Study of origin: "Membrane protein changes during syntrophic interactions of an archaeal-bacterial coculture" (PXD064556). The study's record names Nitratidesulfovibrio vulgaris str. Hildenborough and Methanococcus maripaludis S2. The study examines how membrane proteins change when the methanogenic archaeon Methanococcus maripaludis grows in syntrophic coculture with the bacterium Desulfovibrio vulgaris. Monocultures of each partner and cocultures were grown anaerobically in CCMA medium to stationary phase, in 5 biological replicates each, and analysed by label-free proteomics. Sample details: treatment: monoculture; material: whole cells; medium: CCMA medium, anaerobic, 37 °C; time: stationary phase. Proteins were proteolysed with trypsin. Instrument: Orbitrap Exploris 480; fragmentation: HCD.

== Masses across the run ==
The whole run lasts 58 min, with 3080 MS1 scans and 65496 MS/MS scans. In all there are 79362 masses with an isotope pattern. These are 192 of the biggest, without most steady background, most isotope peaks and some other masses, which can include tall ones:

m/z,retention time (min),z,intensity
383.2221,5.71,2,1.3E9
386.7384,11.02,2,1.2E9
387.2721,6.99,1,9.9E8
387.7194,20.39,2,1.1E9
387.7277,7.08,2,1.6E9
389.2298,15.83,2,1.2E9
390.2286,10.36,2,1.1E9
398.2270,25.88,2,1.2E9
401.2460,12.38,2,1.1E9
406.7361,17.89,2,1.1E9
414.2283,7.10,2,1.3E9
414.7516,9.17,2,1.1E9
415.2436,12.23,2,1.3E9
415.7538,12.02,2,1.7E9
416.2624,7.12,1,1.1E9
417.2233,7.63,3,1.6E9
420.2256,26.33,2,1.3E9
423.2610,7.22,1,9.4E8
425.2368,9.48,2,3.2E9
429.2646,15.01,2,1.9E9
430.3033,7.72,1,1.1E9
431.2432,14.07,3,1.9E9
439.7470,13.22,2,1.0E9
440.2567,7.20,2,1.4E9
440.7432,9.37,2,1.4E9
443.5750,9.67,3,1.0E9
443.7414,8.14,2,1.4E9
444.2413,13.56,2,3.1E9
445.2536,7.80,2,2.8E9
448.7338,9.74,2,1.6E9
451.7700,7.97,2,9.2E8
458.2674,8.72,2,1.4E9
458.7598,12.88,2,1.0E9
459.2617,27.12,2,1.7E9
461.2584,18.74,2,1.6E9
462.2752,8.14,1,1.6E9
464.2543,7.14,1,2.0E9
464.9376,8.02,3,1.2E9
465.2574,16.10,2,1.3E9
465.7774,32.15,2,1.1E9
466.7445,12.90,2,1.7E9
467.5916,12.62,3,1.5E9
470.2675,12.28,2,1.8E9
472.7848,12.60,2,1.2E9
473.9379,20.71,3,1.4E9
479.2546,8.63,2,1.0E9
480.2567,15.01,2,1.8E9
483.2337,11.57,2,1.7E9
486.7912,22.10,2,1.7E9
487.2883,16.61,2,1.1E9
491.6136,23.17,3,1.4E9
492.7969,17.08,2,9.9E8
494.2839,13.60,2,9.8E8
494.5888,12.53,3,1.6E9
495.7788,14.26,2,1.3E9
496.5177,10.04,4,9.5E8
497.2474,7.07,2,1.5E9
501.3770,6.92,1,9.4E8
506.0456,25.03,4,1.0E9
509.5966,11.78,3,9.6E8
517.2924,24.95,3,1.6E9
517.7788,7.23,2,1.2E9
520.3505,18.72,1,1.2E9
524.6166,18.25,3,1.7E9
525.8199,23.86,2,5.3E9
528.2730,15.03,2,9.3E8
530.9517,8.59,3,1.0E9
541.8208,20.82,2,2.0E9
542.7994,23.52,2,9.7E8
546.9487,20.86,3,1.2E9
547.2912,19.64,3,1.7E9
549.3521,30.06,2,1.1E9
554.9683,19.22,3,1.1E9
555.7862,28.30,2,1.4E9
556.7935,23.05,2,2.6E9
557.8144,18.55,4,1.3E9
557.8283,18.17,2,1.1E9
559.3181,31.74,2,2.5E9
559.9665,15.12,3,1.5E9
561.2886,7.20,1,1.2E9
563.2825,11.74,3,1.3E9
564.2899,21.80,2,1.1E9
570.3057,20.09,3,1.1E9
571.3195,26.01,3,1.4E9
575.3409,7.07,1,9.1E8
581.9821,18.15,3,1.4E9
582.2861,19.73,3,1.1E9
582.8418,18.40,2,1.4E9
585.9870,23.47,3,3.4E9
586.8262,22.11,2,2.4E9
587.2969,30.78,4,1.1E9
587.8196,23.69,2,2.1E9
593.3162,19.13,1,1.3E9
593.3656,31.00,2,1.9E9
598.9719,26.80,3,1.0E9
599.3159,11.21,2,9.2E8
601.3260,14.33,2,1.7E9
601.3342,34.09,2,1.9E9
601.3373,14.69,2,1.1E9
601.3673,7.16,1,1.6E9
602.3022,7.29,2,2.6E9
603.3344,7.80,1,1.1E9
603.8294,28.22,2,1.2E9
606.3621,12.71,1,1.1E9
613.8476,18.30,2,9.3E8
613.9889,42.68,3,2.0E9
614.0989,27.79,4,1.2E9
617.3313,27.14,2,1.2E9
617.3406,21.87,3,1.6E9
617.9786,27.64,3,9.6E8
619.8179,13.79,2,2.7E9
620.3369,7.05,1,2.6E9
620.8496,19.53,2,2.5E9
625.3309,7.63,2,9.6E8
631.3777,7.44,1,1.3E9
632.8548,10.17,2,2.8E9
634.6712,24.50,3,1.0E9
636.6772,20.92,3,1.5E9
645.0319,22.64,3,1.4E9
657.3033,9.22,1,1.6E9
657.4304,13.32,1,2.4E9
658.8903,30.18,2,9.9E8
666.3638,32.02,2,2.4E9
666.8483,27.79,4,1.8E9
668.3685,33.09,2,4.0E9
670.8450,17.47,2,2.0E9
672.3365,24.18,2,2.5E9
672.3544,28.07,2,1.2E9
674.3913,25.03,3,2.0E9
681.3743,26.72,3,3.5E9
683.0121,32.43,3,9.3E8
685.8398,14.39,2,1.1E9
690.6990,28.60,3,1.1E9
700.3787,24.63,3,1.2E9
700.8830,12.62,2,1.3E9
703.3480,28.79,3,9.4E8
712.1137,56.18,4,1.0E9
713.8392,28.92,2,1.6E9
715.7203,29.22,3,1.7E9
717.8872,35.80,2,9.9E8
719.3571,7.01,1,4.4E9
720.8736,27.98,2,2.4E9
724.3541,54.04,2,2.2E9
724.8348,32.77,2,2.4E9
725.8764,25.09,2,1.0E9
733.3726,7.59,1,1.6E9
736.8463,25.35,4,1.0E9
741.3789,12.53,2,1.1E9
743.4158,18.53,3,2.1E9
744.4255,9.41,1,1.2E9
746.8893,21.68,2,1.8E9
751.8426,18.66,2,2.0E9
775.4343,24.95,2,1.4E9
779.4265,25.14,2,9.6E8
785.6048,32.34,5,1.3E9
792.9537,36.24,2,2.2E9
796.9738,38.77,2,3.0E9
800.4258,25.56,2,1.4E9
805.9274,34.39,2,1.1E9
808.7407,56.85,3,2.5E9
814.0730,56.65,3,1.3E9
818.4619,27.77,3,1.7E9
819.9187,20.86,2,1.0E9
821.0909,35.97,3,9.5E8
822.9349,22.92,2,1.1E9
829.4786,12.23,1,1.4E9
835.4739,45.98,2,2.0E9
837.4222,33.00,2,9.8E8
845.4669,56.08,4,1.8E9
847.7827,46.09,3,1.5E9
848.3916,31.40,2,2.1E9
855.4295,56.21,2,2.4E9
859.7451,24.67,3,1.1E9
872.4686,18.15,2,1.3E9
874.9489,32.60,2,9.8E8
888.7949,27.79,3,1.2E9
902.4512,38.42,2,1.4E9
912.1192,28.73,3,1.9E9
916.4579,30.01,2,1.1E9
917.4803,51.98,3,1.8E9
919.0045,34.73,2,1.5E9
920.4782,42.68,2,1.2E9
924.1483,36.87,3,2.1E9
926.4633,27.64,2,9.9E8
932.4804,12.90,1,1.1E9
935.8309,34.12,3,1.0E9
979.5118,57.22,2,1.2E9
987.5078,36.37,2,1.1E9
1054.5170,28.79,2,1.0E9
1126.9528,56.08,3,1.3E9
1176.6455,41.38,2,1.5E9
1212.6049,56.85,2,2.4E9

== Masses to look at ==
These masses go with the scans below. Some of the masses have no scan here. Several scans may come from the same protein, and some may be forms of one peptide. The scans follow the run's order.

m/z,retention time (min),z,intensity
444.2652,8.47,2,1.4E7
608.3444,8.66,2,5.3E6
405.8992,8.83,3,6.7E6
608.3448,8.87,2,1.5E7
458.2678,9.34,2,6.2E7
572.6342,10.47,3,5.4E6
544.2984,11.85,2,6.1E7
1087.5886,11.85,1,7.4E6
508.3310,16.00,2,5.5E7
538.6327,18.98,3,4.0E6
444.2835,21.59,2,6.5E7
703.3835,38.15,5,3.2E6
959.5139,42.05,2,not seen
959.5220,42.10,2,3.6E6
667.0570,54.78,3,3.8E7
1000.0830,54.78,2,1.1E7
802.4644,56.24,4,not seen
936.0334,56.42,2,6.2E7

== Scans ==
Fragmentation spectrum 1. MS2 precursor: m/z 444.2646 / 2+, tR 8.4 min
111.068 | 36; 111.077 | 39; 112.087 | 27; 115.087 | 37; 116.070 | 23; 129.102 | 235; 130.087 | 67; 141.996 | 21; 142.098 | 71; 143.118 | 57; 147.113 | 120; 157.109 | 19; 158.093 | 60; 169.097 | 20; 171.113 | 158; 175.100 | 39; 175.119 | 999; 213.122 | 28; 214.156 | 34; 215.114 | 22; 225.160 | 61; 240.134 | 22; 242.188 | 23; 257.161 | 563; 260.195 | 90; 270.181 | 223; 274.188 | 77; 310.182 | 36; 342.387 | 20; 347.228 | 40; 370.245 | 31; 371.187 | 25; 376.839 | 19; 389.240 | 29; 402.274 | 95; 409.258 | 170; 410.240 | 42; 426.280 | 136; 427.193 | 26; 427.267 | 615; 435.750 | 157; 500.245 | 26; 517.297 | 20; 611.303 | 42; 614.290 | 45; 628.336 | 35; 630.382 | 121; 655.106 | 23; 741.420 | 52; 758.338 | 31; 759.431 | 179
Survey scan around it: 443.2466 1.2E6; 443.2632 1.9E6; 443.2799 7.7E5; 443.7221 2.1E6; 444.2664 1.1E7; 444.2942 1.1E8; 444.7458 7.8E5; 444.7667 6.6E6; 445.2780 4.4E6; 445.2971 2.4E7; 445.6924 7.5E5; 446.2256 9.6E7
Peak identities: y(1) at 147.113, y(2) at 260.195, y(3) at 389.240, y(4) at 517.297, y(5) at 630.382, y(6) at 759.431, b(5) at 628.336, b(6) at 741.420, y(1)-H2O at 129.102, y(1)-NH3 at 130.087, y(2)-H2O at 242.188, b(2)-H2O at 240.134, b(5)-NH3 at 611.303, prec-NH3^2 at 435.750
Best match: KEIQELK - very strong
Source protein: Ribosome maturation protein SDO1 (MMP0250, Q6M0M0)

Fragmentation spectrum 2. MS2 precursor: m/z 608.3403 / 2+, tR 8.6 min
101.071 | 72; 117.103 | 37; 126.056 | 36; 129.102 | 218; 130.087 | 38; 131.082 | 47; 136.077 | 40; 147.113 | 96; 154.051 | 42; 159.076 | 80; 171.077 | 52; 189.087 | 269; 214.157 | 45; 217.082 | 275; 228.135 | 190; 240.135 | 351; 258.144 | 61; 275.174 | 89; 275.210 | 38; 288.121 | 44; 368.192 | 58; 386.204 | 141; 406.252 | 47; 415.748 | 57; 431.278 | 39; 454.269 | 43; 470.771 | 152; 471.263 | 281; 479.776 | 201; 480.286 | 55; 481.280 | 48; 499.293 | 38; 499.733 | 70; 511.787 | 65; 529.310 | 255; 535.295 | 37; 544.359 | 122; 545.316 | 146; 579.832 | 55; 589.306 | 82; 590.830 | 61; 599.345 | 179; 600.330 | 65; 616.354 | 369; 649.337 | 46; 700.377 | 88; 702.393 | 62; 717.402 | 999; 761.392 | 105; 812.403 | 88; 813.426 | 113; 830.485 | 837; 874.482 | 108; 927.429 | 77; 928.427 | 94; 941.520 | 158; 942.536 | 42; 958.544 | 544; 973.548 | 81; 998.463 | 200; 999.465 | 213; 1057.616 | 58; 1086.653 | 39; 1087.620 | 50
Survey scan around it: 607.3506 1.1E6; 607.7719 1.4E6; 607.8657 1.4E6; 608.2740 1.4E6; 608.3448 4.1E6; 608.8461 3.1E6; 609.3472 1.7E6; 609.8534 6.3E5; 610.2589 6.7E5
Peak identities: y(1) at 147.113, y(3) at 431.278, y(4) at 545.316, y(5) at 616.354, y(6) at 717.402, y(7) at 830.485, y(7)^2 at 415.748, y(8) at 958.544, y(8)^2 at 479.776, y(9) at 1057.616, y(9)^2 at 529.310, y(10)^2 at 579.832, b(2) at 159.076, b(3) at 258.144, b(4) at 386.204, b(5) at 499.293, b(6) at 600.330, b(10)^2 at 535.295, y(1)-H2O at 129.102, y(1)-NH3 at 130.087, y(6)-NH3 at 700.377, y(8)-NH3 at 941.520, y(8)-H2O^2 at 470.771, y(8)-NH3^2 at 471.263, b(3)-H2O at 240.135, b(4)-H2O at 368.192, b(5)-H2O at 481.280, a(2) at 131.082, prec-H2O^2 at 599.345, int VQ at 228.135, Imm-Q at 101.071
Best match: GTVQLTANQRK - strong
Source protein: Ribosome maturation protein SDO1 (MMP0250, Q6M0M0)

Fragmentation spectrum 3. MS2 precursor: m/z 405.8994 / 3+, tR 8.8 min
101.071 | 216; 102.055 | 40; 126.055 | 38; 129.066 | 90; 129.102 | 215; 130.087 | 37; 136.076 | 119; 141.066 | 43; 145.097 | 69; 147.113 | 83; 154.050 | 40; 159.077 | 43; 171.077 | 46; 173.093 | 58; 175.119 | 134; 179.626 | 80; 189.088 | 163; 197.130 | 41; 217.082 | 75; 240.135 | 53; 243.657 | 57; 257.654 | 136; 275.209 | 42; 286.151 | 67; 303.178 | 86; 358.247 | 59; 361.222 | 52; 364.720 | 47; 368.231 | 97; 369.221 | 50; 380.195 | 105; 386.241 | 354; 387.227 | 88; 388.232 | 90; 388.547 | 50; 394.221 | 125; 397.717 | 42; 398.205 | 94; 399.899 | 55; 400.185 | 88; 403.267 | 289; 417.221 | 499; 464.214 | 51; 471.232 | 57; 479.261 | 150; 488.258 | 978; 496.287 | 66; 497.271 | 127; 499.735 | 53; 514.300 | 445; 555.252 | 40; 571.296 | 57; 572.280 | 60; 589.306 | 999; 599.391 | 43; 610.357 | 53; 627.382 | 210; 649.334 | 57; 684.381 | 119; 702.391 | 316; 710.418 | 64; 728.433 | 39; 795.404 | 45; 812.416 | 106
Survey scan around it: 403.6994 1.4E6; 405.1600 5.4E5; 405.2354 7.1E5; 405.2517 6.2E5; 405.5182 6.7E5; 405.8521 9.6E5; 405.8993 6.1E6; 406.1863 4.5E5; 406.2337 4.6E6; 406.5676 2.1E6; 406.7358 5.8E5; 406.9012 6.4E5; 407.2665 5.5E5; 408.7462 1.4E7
Peak identities: y(1) at 175.119, y(2) at 303.178, y(3) at 417.221, y(4) at 488.258, y(5) at 589.306, y(6) at 702.391, b(4) at 386.241, b(5) at 514.300, b(5)^2 at 257.654, b(6) at 627.382, b(7) at 728.433, b(7)^2 at 364.720, y(2)-NH3 at 286.151, y(4)-NH3 at 471.232, y(5)-H2O at 571.296, y(5)-NH3 at 572.280, y(6)-H2O at 684.381, b(4)-H2O at 368.231, b(5)-H2O at 496.287, b(5)-NH3 at 497.271, b(6)-NH3 at 610.357, b(7)-H2O at 710.418, a(4) at 358.247, a(6) at 599.391, prec-H2O^3 at 399.899, int GT-H2O at 141.066, int TA-CO at 145.097, int GT at 159.077, int TA at 173.093, Imm-Q at 101.071
Best match: KGTVQLTANQR - very strong
Source protein: Ribosome maturation protein SDO1 (MMP0250, Q6M0M0)

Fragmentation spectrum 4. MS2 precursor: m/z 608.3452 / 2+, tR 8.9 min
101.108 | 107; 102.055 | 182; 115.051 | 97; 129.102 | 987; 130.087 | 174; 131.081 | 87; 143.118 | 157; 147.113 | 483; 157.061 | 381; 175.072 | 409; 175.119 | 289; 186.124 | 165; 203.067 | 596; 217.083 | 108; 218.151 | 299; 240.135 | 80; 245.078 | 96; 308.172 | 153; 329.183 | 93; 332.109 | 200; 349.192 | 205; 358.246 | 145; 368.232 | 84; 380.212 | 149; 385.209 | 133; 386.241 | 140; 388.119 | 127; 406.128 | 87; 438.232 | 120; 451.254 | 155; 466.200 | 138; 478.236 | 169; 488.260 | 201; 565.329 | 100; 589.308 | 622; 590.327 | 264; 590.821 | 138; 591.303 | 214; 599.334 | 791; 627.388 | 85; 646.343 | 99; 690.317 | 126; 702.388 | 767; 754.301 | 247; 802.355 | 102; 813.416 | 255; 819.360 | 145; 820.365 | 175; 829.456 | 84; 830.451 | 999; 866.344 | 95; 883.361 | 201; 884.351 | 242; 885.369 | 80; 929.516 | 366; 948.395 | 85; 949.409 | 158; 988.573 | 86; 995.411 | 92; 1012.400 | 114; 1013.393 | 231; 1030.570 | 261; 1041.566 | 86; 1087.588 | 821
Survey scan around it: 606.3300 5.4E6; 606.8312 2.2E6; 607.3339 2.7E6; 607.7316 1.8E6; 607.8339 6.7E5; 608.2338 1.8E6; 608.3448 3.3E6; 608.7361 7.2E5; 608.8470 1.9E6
The same neutral mass as scan 3, at another charge and at about the same time. The peaks in common include that scan's b(4), b(6), y(1), y(4), y(5) and y(6).
Peak identities: y(1) at 175.119, y(4) at 488.260, y(5) at 589.308, y(6) at 702.388, y(7) at 830.451, y(8) at 929.516, y(9) at 1030.570, y(10) at 1087.588, b(2) at 186.124, b(4) at 386.241, b(6) at 627.388, b(10) at 1041.566, y(7)-NH3 at 813.416, b(4)-H2O at 368.232, a(1) at 101.108, a(4) at 358.246, prec-H2O^2 at 599.334, int TVQ at 329.183
Best match: KGTVQLTANQR - very strong
Source protein: Ribosome maturation protein SDO1 (MMP0250, Q6M0M0)
Probable second peptide in the scan: SDEEM(+15.99)EEMAK, 2+, precursor 607.73. Ions: y(1) at 147.113, b(2) at 203.067, y(2) at 218.151, b(3) at 332.109, y(3) at 349.192, y(4) at 478.236, y(7) at 883.361, y(8) at 1012.400

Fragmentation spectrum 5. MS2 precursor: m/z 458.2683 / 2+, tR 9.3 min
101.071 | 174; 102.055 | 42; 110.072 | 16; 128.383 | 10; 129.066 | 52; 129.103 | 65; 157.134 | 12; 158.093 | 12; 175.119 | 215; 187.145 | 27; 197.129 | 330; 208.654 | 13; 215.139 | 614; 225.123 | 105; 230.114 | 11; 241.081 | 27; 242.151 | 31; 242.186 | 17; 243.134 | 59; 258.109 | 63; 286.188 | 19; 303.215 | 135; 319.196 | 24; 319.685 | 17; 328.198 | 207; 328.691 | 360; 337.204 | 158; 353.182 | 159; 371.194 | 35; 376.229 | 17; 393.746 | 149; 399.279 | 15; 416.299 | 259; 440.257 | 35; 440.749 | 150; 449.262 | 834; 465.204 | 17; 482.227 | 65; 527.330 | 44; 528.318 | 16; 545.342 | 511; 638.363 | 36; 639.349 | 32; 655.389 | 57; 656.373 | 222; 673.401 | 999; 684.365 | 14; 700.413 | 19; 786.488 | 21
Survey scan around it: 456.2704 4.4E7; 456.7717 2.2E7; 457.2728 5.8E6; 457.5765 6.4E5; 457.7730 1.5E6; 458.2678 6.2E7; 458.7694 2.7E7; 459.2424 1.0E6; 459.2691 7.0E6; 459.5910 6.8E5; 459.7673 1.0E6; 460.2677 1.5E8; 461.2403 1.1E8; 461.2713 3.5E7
Peak identities: y(1) at 175.119, y(2) at 303.215, y(3) at 416.299, y(4) at 545.342, y(5) at 673.401, y(5)^2 at 337.204, y(6) at 786.488, y(6)^2 at 393.746, b(2) at 243.134, b(3) at 371.194, y(1)-NH3 at 158.093, y(2)-NH3 at 286.188, y(4)-H2O at 527.330, y(4)-NH3 at 528.318, y(5)-H2O at 655.389, y(5)-NH3 at 656.373, y(5)-H2O^2 at 328.198, y(5)-NH3^2 at 328.691, b(2)-H2O at 225.123, b(3)-H2O at 353.182, b(4)-H2O at 482.227, a(1) at 102.055, a(2) at 215.139, prec-H2O^2 at 449.262, int QE-CO at 230.114, int IQ at 242.151, int LK at 242.186, int QE at 258.109, Imm-Q at 101.071
Best match: EIQELKR - very strong
Source protein: Ribosome maturation protein SDO1 (MMP0250, Q6M0M0)

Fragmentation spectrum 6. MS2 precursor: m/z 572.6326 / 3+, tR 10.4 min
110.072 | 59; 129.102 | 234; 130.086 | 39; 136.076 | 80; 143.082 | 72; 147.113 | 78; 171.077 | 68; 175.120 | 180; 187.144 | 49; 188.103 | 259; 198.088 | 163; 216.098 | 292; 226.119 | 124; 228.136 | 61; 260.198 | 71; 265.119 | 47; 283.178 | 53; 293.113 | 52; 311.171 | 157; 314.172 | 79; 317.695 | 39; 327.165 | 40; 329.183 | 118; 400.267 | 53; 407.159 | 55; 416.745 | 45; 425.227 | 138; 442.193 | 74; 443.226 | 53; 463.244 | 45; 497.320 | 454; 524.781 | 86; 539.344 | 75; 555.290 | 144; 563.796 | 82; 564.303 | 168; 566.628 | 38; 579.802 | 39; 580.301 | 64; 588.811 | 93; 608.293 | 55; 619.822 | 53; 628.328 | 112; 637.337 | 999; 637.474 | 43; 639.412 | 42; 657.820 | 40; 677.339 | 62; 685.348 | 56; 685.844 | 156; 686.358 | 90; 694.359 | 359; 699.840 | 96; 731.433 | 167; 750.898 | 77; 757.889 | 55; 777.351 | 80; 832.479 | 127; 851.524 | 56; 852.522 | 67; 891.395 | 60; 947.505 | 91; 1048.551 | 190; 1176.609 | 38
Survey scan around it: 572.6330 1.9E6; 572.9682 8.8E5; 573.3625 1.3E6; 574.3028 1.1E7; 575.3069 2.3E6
Peak identities: y(1) at 175.120, y(3) at 400.267, y(4) at 497.320, y(5)^2 at 317.695, y(6) at 731.433, y(7) at 832.479, y(7)^2 at 416.745, y(8) at 947.505, y(9) at 1048.551, y(9)^2 at 524.781, y(10) at 1176.609, y(10)^2 at 588.811, y(11)^2 at 637.337, y(12)^2 at 694.359, y(12)^3 at 463.244, y(13)^2 at 750.898, b(2) at 216.098, b(3) at 329.183, b(4) at 443.226, y(10)-H2O^2 at 579.802, y(10)-NH3^2 at 580.301, y(11)-H2O^2 at 628.328, y(12)-H2O^2 at 685.348, y(12)-NH3^2 at 685.844, b(2)-H2O at 198.088, b(3)-H2O at 311.171, a(2) at 188.103, prec-H2O^3 at 566.628, int PQ at 226.119, int IN at 228.136, int PQT at 327.165, int PQTD at 442.193, Imm-H at 110.072
Best match: NTINPQTDTPHPPKR - very strong
Source protein: Ribosome maturation protein SDO1 (MMP0250, Q6M0M0)

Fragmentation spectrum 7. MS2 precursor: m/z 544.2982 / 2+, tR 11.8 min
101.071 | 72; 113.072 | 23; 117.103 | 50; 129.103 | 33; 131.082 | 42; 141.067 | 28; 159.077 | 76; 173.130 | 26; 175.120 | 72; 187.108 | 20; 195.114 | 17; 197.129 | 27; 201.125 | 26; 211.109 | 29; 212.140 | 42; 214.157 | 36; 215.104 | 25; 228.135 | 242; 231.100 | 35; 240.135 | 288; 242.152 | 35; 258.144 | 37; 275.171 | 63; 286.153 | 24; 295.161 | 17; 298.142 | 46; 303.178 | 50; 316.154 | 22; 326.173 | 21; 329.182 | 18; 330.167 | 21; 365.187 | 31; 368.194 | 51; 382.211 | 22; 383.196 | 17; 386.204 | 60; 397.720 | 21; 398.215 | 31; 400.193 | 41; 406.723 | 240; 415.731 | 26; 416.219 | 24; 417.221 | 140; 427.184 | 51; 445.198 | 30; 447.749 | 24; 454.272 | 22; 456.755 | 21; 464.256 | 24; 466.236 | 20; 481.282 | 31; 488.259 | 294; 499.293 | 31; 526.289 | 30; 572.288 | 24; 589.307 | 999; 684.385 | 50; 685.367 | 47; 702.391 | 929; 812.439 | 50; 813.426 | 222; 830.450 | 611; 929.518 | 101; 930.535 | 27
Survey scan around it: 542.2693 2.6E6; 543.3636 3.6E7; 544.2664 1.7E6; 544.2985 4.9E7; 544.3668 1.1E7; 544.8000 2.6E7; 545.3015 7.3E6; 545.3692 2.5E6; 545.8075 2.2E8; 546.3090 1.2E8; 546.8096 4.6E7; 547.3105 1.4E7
Compared with scan 2, this peptide measures about 128.08 Da lighter. Recurring here: that scan's b(2), b(3), b(4) and b(5). Shifted by that mass: that scan's y(4) to 417.221 (y(3) here), y(5) to 488.259 (y(4) here), y(6) to 589.307 (y(5) here), y(7) to 702.391 (y(6) here), y(8) to 830.450 (y(7) here).
Peak identities: y(1) at 175.120, y(2) at 303.178, y(3) at 417.221, y(4) at 488.259, y(5) at 589.307, y(5)^2 at 295.161, y(6) at 702.391, y(7) at 830.450, y(7)^2 at 415.731, y(8) at 929.518, b(2) at 159.077, b(3) at 258.144, b(4) at 386.204, b(5) at 499.293, y(2)-NH3 at 286.153, y(3)-NH3 at 400.193, y(6)-H2O at 684.385, y(6)-NH3 at 685.367, y(7)-H2O at 812.439, y(7)-NH3 at 813.426, y(7)-H2O^2 at 406.723, y(8)-NH3^2 at 456.755, b(2)-H2O at 141.067, b(3)-H2O at 240.135, b(4)-H2O at 368.194, b(5)-H2O at 481.282, a(2) at 131.082, int TV-CO at 173.130, int TV at 201.125, int QL-CO at 214.157, int VQ at 228.135, int QL at 242.152, int TVQ at 329.182, Imm-Q at 101.071
Best match: GTVQLTANQR - very strong
Source protein: Ribosome maturation protein SDO1 (MMP0250, Q6M0M0)

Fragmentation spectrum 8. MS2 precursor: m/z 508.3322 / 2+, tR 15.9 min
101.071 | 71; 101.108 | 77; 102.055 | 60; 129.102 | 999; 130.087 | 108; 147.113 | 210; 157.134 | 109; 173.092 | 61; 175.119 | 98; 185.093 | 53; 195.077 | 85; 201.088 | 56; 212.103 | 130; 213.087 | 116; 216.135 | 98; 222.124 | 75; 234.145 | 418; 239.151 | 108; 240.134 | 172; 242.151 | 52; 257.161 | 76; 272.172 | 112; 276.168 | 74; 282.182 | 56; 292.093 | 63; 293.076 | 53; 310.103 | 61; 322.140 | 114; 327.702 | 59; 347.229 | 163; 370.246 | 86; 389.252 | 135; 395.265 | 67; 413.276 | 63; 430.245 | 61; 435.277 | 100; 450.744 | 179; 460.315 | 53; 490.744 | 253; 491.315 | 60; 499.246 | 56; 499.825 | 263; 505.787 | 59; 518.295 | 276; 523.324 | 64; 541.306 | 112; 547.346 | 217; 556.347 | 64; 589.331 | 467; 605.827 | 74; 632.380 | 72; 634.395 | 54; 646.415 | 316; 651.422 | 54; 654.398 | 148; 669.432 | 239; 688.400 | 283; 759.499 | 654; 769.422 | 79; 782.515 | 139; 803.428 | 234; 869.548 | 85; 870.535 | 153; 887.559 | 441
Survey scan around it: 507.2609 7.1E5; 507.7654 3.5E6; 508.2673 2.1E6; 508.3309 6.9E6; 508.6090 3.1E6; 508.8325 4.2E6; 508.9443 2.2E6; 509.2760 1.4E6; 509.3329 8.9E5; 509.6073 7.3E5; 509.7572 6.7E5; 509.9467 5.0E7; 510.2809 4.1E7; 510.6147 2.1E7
Peak identities: y(1) at 147.113, y(2) at 234.145, y(3) at 347.229, y(4) at 460.315, y(5) at 547.346, y(6) at 646.415, y(7) at 759.499, y(8) at 887.559, b(2) at 257.161, b(3) at 370.246, b(5) at 556.347, b(6) at 669.432, b(7) at 782.515, b(8) at 869.548, b(8)^2 at 435.277, y(1)-H2O at 129.102, y(1)-NH3 at 130.087, y(2)-H2O at 216.135, y(8)-NH3 at 870.535, b(2)-H2O at 239.151, b(2)-NH3 at 240.134, b(6)-H2O at 651.422, a(1) at 101.108, int QI at 242.151, int IVSI at 413.276, Imm-Q at 101.071
Best match: KQIVSIISK - weak / KQIVSLISK - weak
Source protein: Ribosome maturation protein SDO1 (MMP0250, Q6M0M0)
Probable second peptide in the scan: NPDVAEITR, 2+, precursor 507.77. Ions: y(1) at 175.119, b(2) at 212.103, y(2) at 276.168, y(3) at 389.252, y(4) at 518.295, y(5) at 589.331, y(6) at 688.400, y(7) at 803.428

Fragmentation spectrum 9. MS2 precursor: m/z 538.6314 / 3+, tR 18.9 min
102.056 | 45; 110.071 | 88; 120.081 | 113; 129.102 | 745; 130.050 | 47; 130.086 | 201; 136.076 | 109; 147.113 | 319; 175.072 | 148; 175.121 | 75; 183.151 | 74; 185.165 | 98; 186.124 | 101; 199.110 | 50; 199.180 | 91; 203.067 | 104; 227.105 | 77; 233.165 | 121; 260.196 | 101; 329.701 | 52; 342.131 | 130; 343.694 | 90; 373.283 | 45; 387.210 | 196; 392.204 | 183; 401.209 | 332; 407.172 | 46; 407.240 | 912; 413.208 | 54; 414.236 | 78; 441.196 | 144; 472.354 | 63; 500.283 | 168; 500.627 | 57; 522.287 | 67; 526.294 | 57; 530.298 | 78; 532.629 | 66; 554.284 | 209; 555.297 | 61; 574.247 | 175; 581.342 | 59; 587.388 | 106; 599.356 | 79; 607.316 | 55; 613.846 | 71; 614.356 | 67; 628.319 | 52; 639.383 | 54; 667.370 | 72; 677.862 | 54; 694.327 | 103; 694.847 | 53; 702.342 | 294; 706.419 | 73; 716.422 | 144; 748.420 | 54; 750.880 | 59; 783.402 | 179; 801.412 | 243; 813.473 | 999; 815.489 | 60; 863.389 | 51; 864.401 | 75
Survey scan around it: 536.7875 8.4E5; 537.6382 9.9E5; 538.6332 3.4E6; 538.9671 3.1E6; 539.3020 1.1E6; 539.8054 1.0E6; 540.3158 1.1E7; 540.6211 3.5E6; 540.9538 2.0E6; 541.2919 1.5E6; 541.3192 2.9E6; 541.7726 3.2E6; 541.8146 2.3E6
Peak identities: y(1) at 147.113, y(2) at 260.196, y(3) at 373.283, y(4) at 472.354, y(6) at 716.422, y(7) at 813.473, y(7)^2 at 407.240, y(13)^2 at 706.419, b(2) at 203.067, b(6) at 574.247, b(7) at 702.342, b(8) at 801.412, b(8)^2 at 401.209, y(1)-H2O at 129.102, y(1)-NH3 at 130.086, b(8)-H2O at 783.402, b(8)-H2O^2 at 392.204, a(2) at 175.072, prec-H2O^3 at 532.629, int GK at 186.124, int PE-CO at 199.110, int PE at 227.105, int PED at 342.131, int GEKV at 414.236, int VPED at 441.196, int PEDVL at 554.284, int PEDVLL at 667.370, Imm-E at 102.056
Best match: DSGKGEKVPEDVLLK - very strong
Source protein: Ribosome maturation protein SDO1 (MMP0250, Q6M0M0)

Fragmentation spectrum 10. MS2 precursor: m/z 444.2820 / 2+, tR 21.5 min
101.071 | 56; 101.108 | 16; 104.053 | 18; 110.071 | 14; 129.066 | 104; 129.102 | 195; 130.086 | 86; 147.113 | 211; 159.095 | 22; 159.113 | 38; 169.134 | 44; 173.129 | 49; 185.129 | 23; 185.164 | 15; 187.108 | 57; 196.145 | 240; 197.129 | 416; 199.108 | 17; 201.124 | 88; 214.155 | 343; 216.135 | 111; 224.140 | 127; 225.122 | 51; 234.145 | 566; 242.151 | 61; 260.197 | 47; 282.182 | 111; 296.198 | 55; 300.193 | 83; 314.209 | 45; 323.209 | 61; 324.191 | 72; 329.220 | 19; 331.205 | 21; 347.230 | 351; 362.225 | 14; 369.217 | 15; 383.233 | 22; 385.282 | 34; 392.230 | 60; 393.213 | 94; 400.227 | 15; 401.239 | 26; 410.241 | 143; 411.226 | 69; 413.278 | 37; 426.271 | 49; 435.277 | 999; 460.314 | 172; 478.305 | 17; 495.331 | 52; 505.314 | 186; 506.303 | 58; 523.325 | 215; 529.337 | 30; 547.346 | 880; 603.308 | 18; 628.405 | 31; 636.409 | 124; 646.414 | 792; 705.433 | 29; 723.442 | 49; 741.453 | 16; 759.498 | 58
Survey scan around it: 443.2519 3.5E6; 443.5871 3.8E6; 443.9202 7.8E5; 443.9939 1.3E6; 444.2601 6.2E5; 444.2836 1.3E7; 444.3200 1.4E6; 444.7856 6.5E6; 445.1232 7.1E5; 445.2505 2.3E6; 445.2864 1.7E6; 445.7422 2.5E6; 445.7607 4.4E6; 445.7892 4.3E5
Peak identities: y(1) at 147.113, y(2) at 234.145, y(3) at 347.230, y(4) at 460.314, y(5) at 547.346, y(6) at 646.414, y(7) at 759.498, b(2) at 242.151, b(7) at 741.453, y(1)-H2O at 129.102, y(1)-NH3 at 130.086, y(2)-H2O at 216.135, y(3)-H2O at 329.220, y(5)-H2O at 529.337, y(6)-H2O at 628.405, b(2)-H2O at 224.140, b(2)-NH3 at 225.122, b(3)-H2O at 323.209, b(3)-NH3 at 324.191, b(4)-H2O at 410.241, b(4)-NH3 at 411.226, b(5)-H2O at 523.325, b(6)-H2O at 636.409, b(7)-H2O at 723.442, a(1) at 101.071, a(2) at 214.155, prec-H2O^2 at 435.277, int VS-CO at 159.113, int SI-CO at 173.129, int VS at 187.108, int SI at 201.124, int IVS-H2O at 282.182, int SII-H2O at 296.198, int IVS at 300.193, int SII at 314.209, int SIIS at 401.239, int IVSI at 413.278, Imm-K at 101.108
Best match: QIVSIISK - weak / QIVSLISK - weak
Source protein: Ribosome maturation protein SDO1 (MMP0250, Q6M0M0)

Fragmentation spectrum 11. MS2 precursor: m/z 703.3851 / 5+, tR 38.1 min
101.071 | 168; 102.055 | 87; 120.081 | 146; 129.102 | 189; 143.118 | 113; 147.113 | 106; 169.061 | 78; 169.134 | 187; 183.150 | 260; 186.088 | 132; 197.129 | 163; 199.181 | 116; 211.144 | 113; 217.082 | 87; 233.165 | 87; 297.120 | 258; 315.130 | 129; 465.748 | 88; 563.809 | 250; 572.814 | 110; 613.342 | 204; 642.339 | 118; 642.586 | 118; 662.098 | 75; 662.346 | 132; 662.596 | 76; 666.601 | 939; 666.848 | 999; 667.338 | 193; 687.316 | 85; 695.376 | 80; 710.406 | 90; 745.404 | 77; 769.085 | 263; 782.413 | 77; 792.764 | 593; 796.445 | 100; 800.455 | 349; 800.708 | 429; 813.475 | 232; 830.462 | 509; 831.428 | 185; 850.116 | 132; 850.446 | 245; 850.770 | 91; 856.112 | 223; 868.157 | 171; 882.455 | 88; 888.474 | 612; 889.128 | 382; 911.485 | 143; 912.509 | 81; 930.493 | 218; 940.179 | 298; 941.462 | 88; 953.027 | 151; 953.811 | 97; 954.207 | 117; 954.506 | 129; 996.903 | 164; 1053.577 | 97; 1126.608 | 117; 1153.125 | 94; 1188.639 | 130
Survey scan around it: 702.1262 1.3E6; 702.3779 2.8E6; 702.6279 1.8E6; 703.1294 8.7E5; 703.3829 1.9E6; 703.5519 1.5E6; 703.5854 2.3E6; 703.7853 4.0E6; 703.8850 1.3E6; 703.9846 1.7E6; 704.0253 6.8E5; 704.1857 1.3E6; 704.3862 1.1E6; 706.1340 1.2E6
Peak identities: y(1) at 147.113, y(7) at 813.475, y(17)^2 at 953.027, y(20)^3 at 745.404, y(21)^2 at 1153.125, y(21)^3 at 769.085, y(22)^2 at 1188.639, y(22)^3 at 792.764, y(23)^3 at 830.462, y(24)^3 at 868.157, y(26)^3 at 940.179, b(3) at 315.130, b(7) at 695.376, b(8) at 782.413, y(1)-H2O at 129.102, y(7)-NH3 at 796.445, b(2)-H2O at 169.061, b(3)-H2O at 297.120, a(1) at 102.055, Imm-Q at 101.071
Best match: EGQPIGISEILAAETVYKDSGKGEKVPEDVLLK - strong
Source protein: Ribosome maturation protein SDO1 (MMP0250, Q6M0M0)

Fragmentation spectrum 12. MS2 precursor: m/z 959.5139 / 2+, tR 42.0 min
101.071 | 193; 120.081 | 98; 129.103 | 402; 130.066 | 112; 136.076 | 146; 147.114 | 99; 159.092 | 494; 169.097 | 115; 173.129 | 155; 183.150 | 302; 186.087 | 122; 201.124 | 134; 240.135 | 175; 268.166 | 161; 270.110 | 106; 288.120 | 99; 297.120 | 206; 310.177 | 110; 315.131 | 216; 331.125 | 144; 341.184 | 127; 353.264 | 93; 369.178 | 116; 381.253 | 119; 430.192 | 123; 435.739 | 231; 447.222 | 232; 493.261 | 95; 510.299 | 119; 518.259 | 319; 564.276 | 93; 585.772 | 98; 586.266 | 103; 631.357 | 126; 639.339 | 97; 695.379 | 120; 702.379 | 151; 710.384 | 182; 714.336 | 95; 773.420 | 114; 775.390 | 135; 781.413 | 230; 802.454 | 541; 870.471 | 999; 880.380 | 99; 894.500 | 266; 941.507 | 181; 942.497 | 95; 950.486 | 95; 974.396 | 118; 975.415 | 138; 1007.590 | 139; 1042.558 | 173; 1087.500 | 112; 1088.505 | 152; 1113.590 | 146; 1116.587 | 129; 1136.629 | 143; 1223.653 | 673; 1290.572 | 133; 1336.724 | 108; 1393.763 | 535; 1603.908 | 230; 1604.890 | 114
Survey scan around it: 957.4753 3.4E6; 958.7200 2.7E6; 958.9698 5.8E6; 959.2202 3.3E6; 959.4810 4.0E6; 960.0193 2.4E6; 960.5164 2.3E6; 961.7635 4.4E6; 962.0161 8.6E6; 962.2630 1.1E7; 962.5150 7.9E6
Relative to scan 11, this peptide measures about 1594.88 Da lighter. Recurring here: scan 11's b(3), b(7) and y(1).
Peak identities: y(1) at 147.114, y(2) at 310.177, y(4) at 510.299, y(5) at 639.339, y(6) at 710.384, y(7) at 781.413, y(8) at 894.500, y(9) at 1007.590, y(10) at 1136.629, y(11) at 1223.653, y(12) at 1336.724, y(13) at 1393.763, y(15) at 1603.908, y(15)^2 at 802.454, b(3) at 315.131, b(7) at 695.379, y(1)-H2O at 129.103, y(4)-NH3 at 493.261, b(3)-H2O at 297.120, b(6)-H2O at 564.276, int PIG at 268.166, int PIGI at 381.253, Imm-Q at 101.071, Imm-Y at 136.076
Best match: EGQPIGISEILAAETVYK - very strong
Source protein: Ribosome maturation protein SDO1 (MMP0250, Q6M0M0)
Probable second peptide in the scan: EGTVEDGSAQITVSASAESDEIKDLWATAPAAIAGQDK, 4+, precursor 958.72. Ions: b(3) at 288.120, y(4) at 447.222, y(5) at 518.259, y(7) at 702.379, y(8) at 773.420, y(9) at 870.471, y(10) at 941.507, y(11) at 1042.558, b(11) at 1087.500, y(12) at 1113.590

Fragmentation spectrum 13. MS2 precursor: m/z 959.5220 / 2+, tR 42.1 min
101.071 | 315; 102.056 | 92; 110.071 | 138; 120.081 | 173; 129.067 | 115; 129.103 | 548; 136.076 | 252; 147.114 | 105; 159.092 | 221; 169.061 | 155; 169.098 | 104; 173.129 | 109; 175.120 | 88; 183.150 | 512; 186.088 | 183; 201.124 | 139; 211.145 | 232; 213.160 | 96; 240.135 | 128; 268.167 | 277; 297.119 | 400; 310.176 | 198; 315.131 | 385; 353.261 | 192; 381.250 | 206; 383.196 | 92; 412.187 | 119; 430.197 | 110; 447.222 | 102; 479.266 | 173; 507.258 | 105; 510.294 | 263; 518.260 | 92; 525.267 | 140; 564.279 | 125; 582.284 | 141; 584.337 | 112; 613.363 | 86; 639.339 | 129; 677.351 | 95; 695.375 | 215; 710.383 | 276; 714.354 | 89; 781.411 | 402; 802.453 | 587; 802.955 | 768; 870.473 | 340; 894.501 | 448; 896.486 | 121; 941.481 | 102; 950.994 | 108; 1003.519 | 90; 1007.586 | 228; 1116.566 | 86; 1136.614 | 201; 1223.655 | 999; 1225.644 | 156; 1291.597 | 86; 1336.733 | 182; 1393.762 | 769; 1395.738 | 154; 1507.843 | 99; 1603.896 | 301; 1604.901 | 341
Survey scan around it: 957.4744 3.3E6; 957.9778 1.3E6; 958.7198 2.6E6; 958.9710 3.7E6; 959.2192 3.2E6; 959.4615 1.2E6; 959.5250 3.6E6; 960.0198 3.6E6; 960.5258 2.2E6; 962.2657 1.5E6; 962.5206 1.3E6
Same precursor as scan 12 and at about the same time. Recurring here: that scan's y(8), y(9), y(10), y(11), y(12), y(13), y(15) and y(15)^2.
Peak identities: y(1) at 147.114, y(2) at 310.176, y(4) at 510.294, y(5) at 639.339, y(6) at 710.383, y(7) at 781.411, y(8) at 894.501, y(9) at 1007.586, y(10) at 1136.614, y(11) at 1223.655, y(12) at 1336.733, y(13) at 1393.762, y(15) at 1603.896, y(15)^2 at 802.453, b(3) at 315.131, b(4) at 412.187, b(5) at 525.267, b(6) at 582.284, b(7) at 695.375, y(1)-H2O at 129.103, b(2)-H2O at 169.061, b(3)-H2O at 297.119, b(5)-H2O at 507.258, b(6)-H2O at 564.279, b(7)-H2O at 677.351, a(1) at 102.056, prec-NH3^2 at 950.994, int IS-CO at 173.129, int PI-CO at 183.150, int GQ at 186.088, int IS at 201.124, int PI at 211.145, int PIG at 268.167, int PIGI at 381.250, Imm-Q at 101.071, Imm-Y at 136.076, y(15)^2 13C at 802.955, y(15) 13C at 1604.901
Best match: EGQPIGISEILAAETVYK - strong
Source protein: Ribosome maturation protein SDO1 (MMP0250, Q6M0M0)

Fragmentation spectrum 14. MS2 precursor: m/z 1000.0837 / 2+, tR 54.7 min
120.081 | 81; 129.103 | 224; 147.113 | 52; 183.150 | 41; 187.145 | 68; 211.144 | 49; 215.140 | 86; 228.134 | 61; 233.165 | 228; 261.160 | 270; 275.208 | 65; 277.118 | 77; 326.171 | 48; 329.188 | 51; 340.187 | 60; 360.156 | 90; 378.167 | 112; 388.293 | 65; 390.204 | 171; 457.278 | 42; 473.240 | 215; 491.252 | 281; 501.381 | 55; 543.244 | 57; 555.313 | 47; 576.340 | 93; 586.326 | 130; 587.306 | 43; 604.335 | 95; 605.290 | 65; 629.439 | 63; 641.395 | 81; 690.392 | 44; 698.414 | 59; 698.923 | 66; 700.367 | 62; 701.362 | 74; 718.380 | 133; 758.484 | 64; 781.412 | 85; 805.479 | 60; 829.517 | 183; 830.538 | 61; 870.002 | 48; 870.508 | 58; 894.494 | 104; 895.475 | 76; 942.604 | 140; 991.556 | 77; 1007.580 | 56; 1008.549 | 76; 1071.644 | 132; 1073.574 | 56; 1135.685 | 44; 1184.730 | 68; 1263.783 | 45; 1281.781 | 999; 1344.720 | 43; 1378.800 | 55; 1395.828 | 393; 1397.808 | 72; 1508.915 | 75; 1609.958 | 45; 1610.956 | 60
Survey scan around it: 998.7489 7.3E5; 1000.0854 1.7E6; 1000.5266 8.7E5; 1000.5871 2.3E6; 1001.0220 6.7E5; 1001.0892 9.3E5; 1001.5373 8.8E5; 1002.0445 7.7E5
Peak identities: y(1) at 147.113, y(2) at 275.208, y(3) at 388.293, y(4) at 501.381, y(5) at 629.439, y(6) at 758.484, y(7) at 829.517, y(8) at 942.604, y(9) at 1071.644, y(10) at 1184.730, y(11) at 1281.781, y(11)^2 at 641.395, y(12) at 1395.828, y(12)^2 at 698.414, y(13) at 1508.915, y(14) at 1609.958, y(14)^2 at 805.479, y(15)^2 at 870.002, b(2) at 261.160, b(3) at 390.204, b(4) at 491.252, b(5) at 604.335, b(6) at 718.380, y(1)-H2O at 129.103, y(12)-NH3 at 1378.800, b(4)-H2O at 473.240, b(5)-H2O at 586.326, b(6)-H2O at 700.367, a(2) at 233.165, a(5) at 576.340, int PL-CO at 183.150, int TL-CO at 187.145, int PL at 211.144, int TL at 215.140, int LN at 228.134, int FE at 277.118, int PLE at 340.187, int FET-H2O at 360.156, int FET at 378.167, Imm-F at 120.081, y(15)^2 13C at 870.508, y(14) 13C at 1610.956
Best match: IFETLNPLEIAEQILKK - very strong
Source protein: Ribosome maturation protein SDO1 (MMP0250, Q6M0M0)

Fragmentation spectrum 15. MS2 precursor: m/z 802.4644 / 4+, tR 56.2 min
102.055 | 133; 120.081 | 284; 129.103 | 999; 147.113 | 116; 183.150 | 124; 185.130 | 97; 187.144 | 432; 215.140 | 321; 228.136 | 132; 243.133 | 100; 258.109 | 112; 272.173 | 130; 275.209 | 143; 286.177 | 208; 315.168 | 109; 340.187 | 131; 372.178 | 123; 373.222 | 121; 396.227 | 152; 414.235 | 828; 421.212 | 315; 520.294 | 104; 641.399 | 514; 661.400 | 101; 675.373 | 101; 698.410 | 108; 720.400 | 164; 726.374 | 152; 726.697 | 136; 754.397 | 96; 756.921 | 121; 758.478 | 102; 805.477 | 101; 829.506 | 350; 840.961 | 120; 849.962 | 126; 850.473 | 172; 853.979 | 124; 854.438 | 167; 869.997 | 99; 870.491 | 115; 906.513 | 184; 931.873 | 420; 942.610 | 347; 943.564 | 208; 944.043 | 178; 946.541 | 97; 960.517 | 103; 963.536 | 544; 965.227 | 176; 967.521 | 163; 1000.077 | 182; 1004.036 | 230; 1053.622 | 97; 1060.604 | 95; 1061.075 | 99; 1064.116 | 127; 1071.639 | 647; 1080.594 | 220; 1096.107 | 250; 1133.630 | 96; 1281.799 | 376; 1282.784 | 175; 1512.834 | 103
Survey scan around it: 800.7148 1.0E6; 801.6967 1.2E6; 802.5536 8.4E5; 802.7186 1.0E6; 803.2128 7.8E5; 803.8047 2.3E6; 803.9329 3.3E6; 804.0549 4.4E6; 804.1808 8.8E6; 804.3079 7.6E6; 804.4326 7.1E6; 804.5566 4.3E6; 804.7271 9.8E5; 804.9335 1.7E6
Relative to scan 14, the neutral mass is about 1207.68 Da heavier. The peaks in common include scan 14's y(7), y(8), y(9), y(11), y(11)^2, y(12)^2, y(14)^2 and y(15)^2.
Peak identities: y(1) at 147.113, y(2) at 275.209, y(6) at 758.478, y(7) at 829.506, y(8) at 942.610, y(9) at 1071.639, y(11) at 1281.799, y(11)^2 at 641.399, y(12)^2 at 698.410, y(14)^2 at 805.477, y(15)^2 at 869.997, y(17)^2 at 1000.077, y(18)^2 at 1064.116, y(24)^3 at 931.873, b(3) at 315.168, b(4) at 414.235, b(8) at 854.438, b(9) at 967.521, b(10) at 1080.594, b(12)^2 at 661.400, b(15)^2 at 849.962, b(16)^2 at 906.513, b(17)^2 at 963.536, y(1)-H2O at 129.103, y(9)-H2O at 1053.622, b(4)-H2O at 396.227, b(15)-H2O^2 at 840.961, int IA at 185.130, int TL-CO at 187.144, int TL at 215.140, int LN at 228.136, int LE at 243.133, int EQ at 258.109, int PLE at 340.187, Imm-E at 102.055, Imm-F at 120.081, y(15)^2 13C at 870.491
Best match: GEKVPEDVLLKIFETLNPLEIAEQILKK - very strong
Source protein: Ribosome maturation protein SDO1 (MMP0250, Q6M0M0)

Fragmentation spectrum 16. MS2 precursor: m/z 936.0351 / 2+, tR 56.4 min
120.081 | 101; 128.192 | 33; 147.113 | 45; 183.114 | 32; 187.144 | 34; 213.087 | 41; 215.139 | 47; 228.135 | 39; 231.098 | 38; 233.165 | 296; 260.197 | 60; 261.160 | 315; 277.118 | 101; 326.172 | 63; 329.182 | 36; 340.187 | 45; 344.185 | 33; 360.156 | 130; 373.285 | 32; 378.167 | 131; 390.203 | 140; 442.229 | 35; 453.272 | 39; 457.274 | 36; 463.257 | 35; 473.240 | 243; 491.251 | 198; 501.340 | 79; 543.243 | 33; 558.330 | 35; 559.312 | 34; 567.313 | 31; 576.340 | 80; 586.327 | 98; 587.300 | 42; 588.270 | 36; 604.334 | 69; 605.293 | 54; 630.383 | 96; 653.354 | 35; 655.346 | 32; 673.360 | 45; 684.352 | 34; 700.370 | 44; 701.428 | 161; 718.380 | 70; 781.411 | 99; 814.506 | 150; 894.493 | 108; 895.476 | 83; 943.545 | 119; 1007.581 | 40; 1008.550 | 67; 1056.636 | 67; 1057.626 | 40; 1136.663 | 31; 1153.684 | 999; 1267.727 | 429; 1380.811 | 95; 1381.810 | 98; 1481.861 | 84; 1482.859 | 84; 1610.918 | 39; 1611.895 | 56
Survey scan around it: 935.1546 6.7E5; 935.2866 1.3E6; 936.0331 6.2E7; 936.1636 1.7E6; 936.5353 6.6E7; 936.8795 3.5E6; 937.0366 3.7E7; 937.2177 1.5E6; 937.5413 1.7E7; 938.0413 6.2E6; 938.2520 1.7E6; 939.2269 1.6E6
Relative to scan 14, this peptide measures about 128.10 Da lighter. Shared peaks include that scan's b(2), b(3), b(4), b(5), b(6) and y(1). Shifted by that mass: that scan's y(3) to 260.197 (y(2) here), y(4) to 373.285 (y(3) here), y(5) to 501.340 (y(4) here), y(6) to 630.383 (y(5) here), y(8) to 814.506 (y(7) here).
Peak identities: y(1) at 147.113, y(2) at 260.197, y(3) at 373.285, y(4) at 501.340, y(5) at 630.383, y(7) at 814.506, y(8) at 943.545, y(9) at 1056.636, y(10) at 1153.684, y(11) at 1267.727, y(12) at 1380.811, y(13) at 1481.861, b(2) at 261.160, b(3) at 390.203, b(4) at 491.251, b(5) at 604.334, b(6) at 718.380, y(10)-NH3 at 1136.663, b(4)-H2O at 473.240, b(5)-H2O at 586.327, b(6)-H2O at 700.370, a(2) at 233.165, a(4) at 463.257, a(5) at 576.340, int TL-CO at 187.144, int ET-H2O at 213.087, int TL at 215.139, int LN at 228.135, int ET at 231.098, int FE at 277.118, int ETL-H2O at 326.172, int TLN at 329.182, int PLE at 340.187, int ETL at 344.185, int FET-H2O at 360.156, int FET at 378.167, int IAEQ at 442.229, int PLEI at 453.272, int PLEIAE at 653.354, Imm-F at 120.081, y(12) 13C at 1381.810, y(13) 13C at 1482.859
Best match: IFETLNPLEIAEQILK - very strong
Source protein: Ribosome maturation protein SDO1 (MMP0250, Q6M0M0)

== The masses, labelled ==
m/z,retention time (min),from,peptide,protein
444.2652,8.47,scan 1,KEIQELK,Ribosome maturation protein SDO1 (Q6M0M0)
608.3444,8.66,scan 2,GTVQLTANQRK,Ribosome maturation protein SDO1 (Q6M0M0)
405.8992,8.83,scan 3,KGTVQLTANQR,Ribosome maturation protein SDO1 (Q6M0M0)
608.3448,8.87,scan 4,KGTVQLTANQR,Ribosome maturation protein SDO1 (Q6M0M0)
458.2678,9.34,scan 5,EIQELKR,Ribosome maturation protein SDO1 (Q6M0M0)
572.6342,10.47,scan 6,NTINPQTDTPHPPKR,Ribosome maturation protein SDO1 (Q6M0M0)
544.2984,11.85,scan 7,GTVQLTANQR,Ribosome maturation protein SDO1 (Q6M0M0)
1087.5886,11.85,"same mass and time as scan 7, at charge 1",GTVQLTANQR,Ribosome maturation protein SDO1 (Q6M0M0)
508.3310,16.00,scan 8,KQIVSIISK (I or L uncertain),Ribosome maturation protein SDO1 (Q6M0M0)
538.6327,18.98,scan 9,DSGKGEKVPEDVLLK,Ribosome maturation protein SDO1 (Q6M0M0)
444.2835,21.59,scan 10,QIVSIISK (I or L uncertain),Ribosome maturation protein SDO1 (Q6M0M0)
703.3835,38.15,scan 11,EGQPIGISEILAAETVYKDSGKGEKVPEDVLLK,Ribosome maturation protein SDO1 (Q6M0M0)
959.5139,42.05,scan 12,EGQPIGISEILAAETVYK,Ribosome maturation protein SDO1 (Q6M0M0)
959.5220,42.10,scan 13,EGQPIGISEILAAETVYK,Ribosome maturation protein SDO1 (Q6M0M0)
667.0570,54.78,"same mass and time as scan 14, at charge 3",IFETLNPLEIAEQILKK,Ribosome maturation protein SDO1 (Q6M0M0)
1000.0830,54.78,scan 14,IFETLNPLEIAEQILKK,Ribosome maturation protein SDO1 (Q6M0M0)
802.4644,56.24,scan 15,GEKVPEDVLLKIFETLNPLEIAEQILKK,Ribosome maturation protein SDO1 (Q6M0M0)
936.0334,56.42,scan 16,IFETLNPLEIAEQILK,Ribosome maturation protein SDO1 (Q6M0M0)

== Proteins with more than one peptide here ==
- Scans 1, 2, 3, 4, 5, 6, 7, 8, 9, 10, 11, 12, 13, 14, 15 and 16: 14 peptides of Ribosome maturation protein SDO1 (MMP0250, Q6M0M0). These scans cover residues 33-124 of its 234 residues.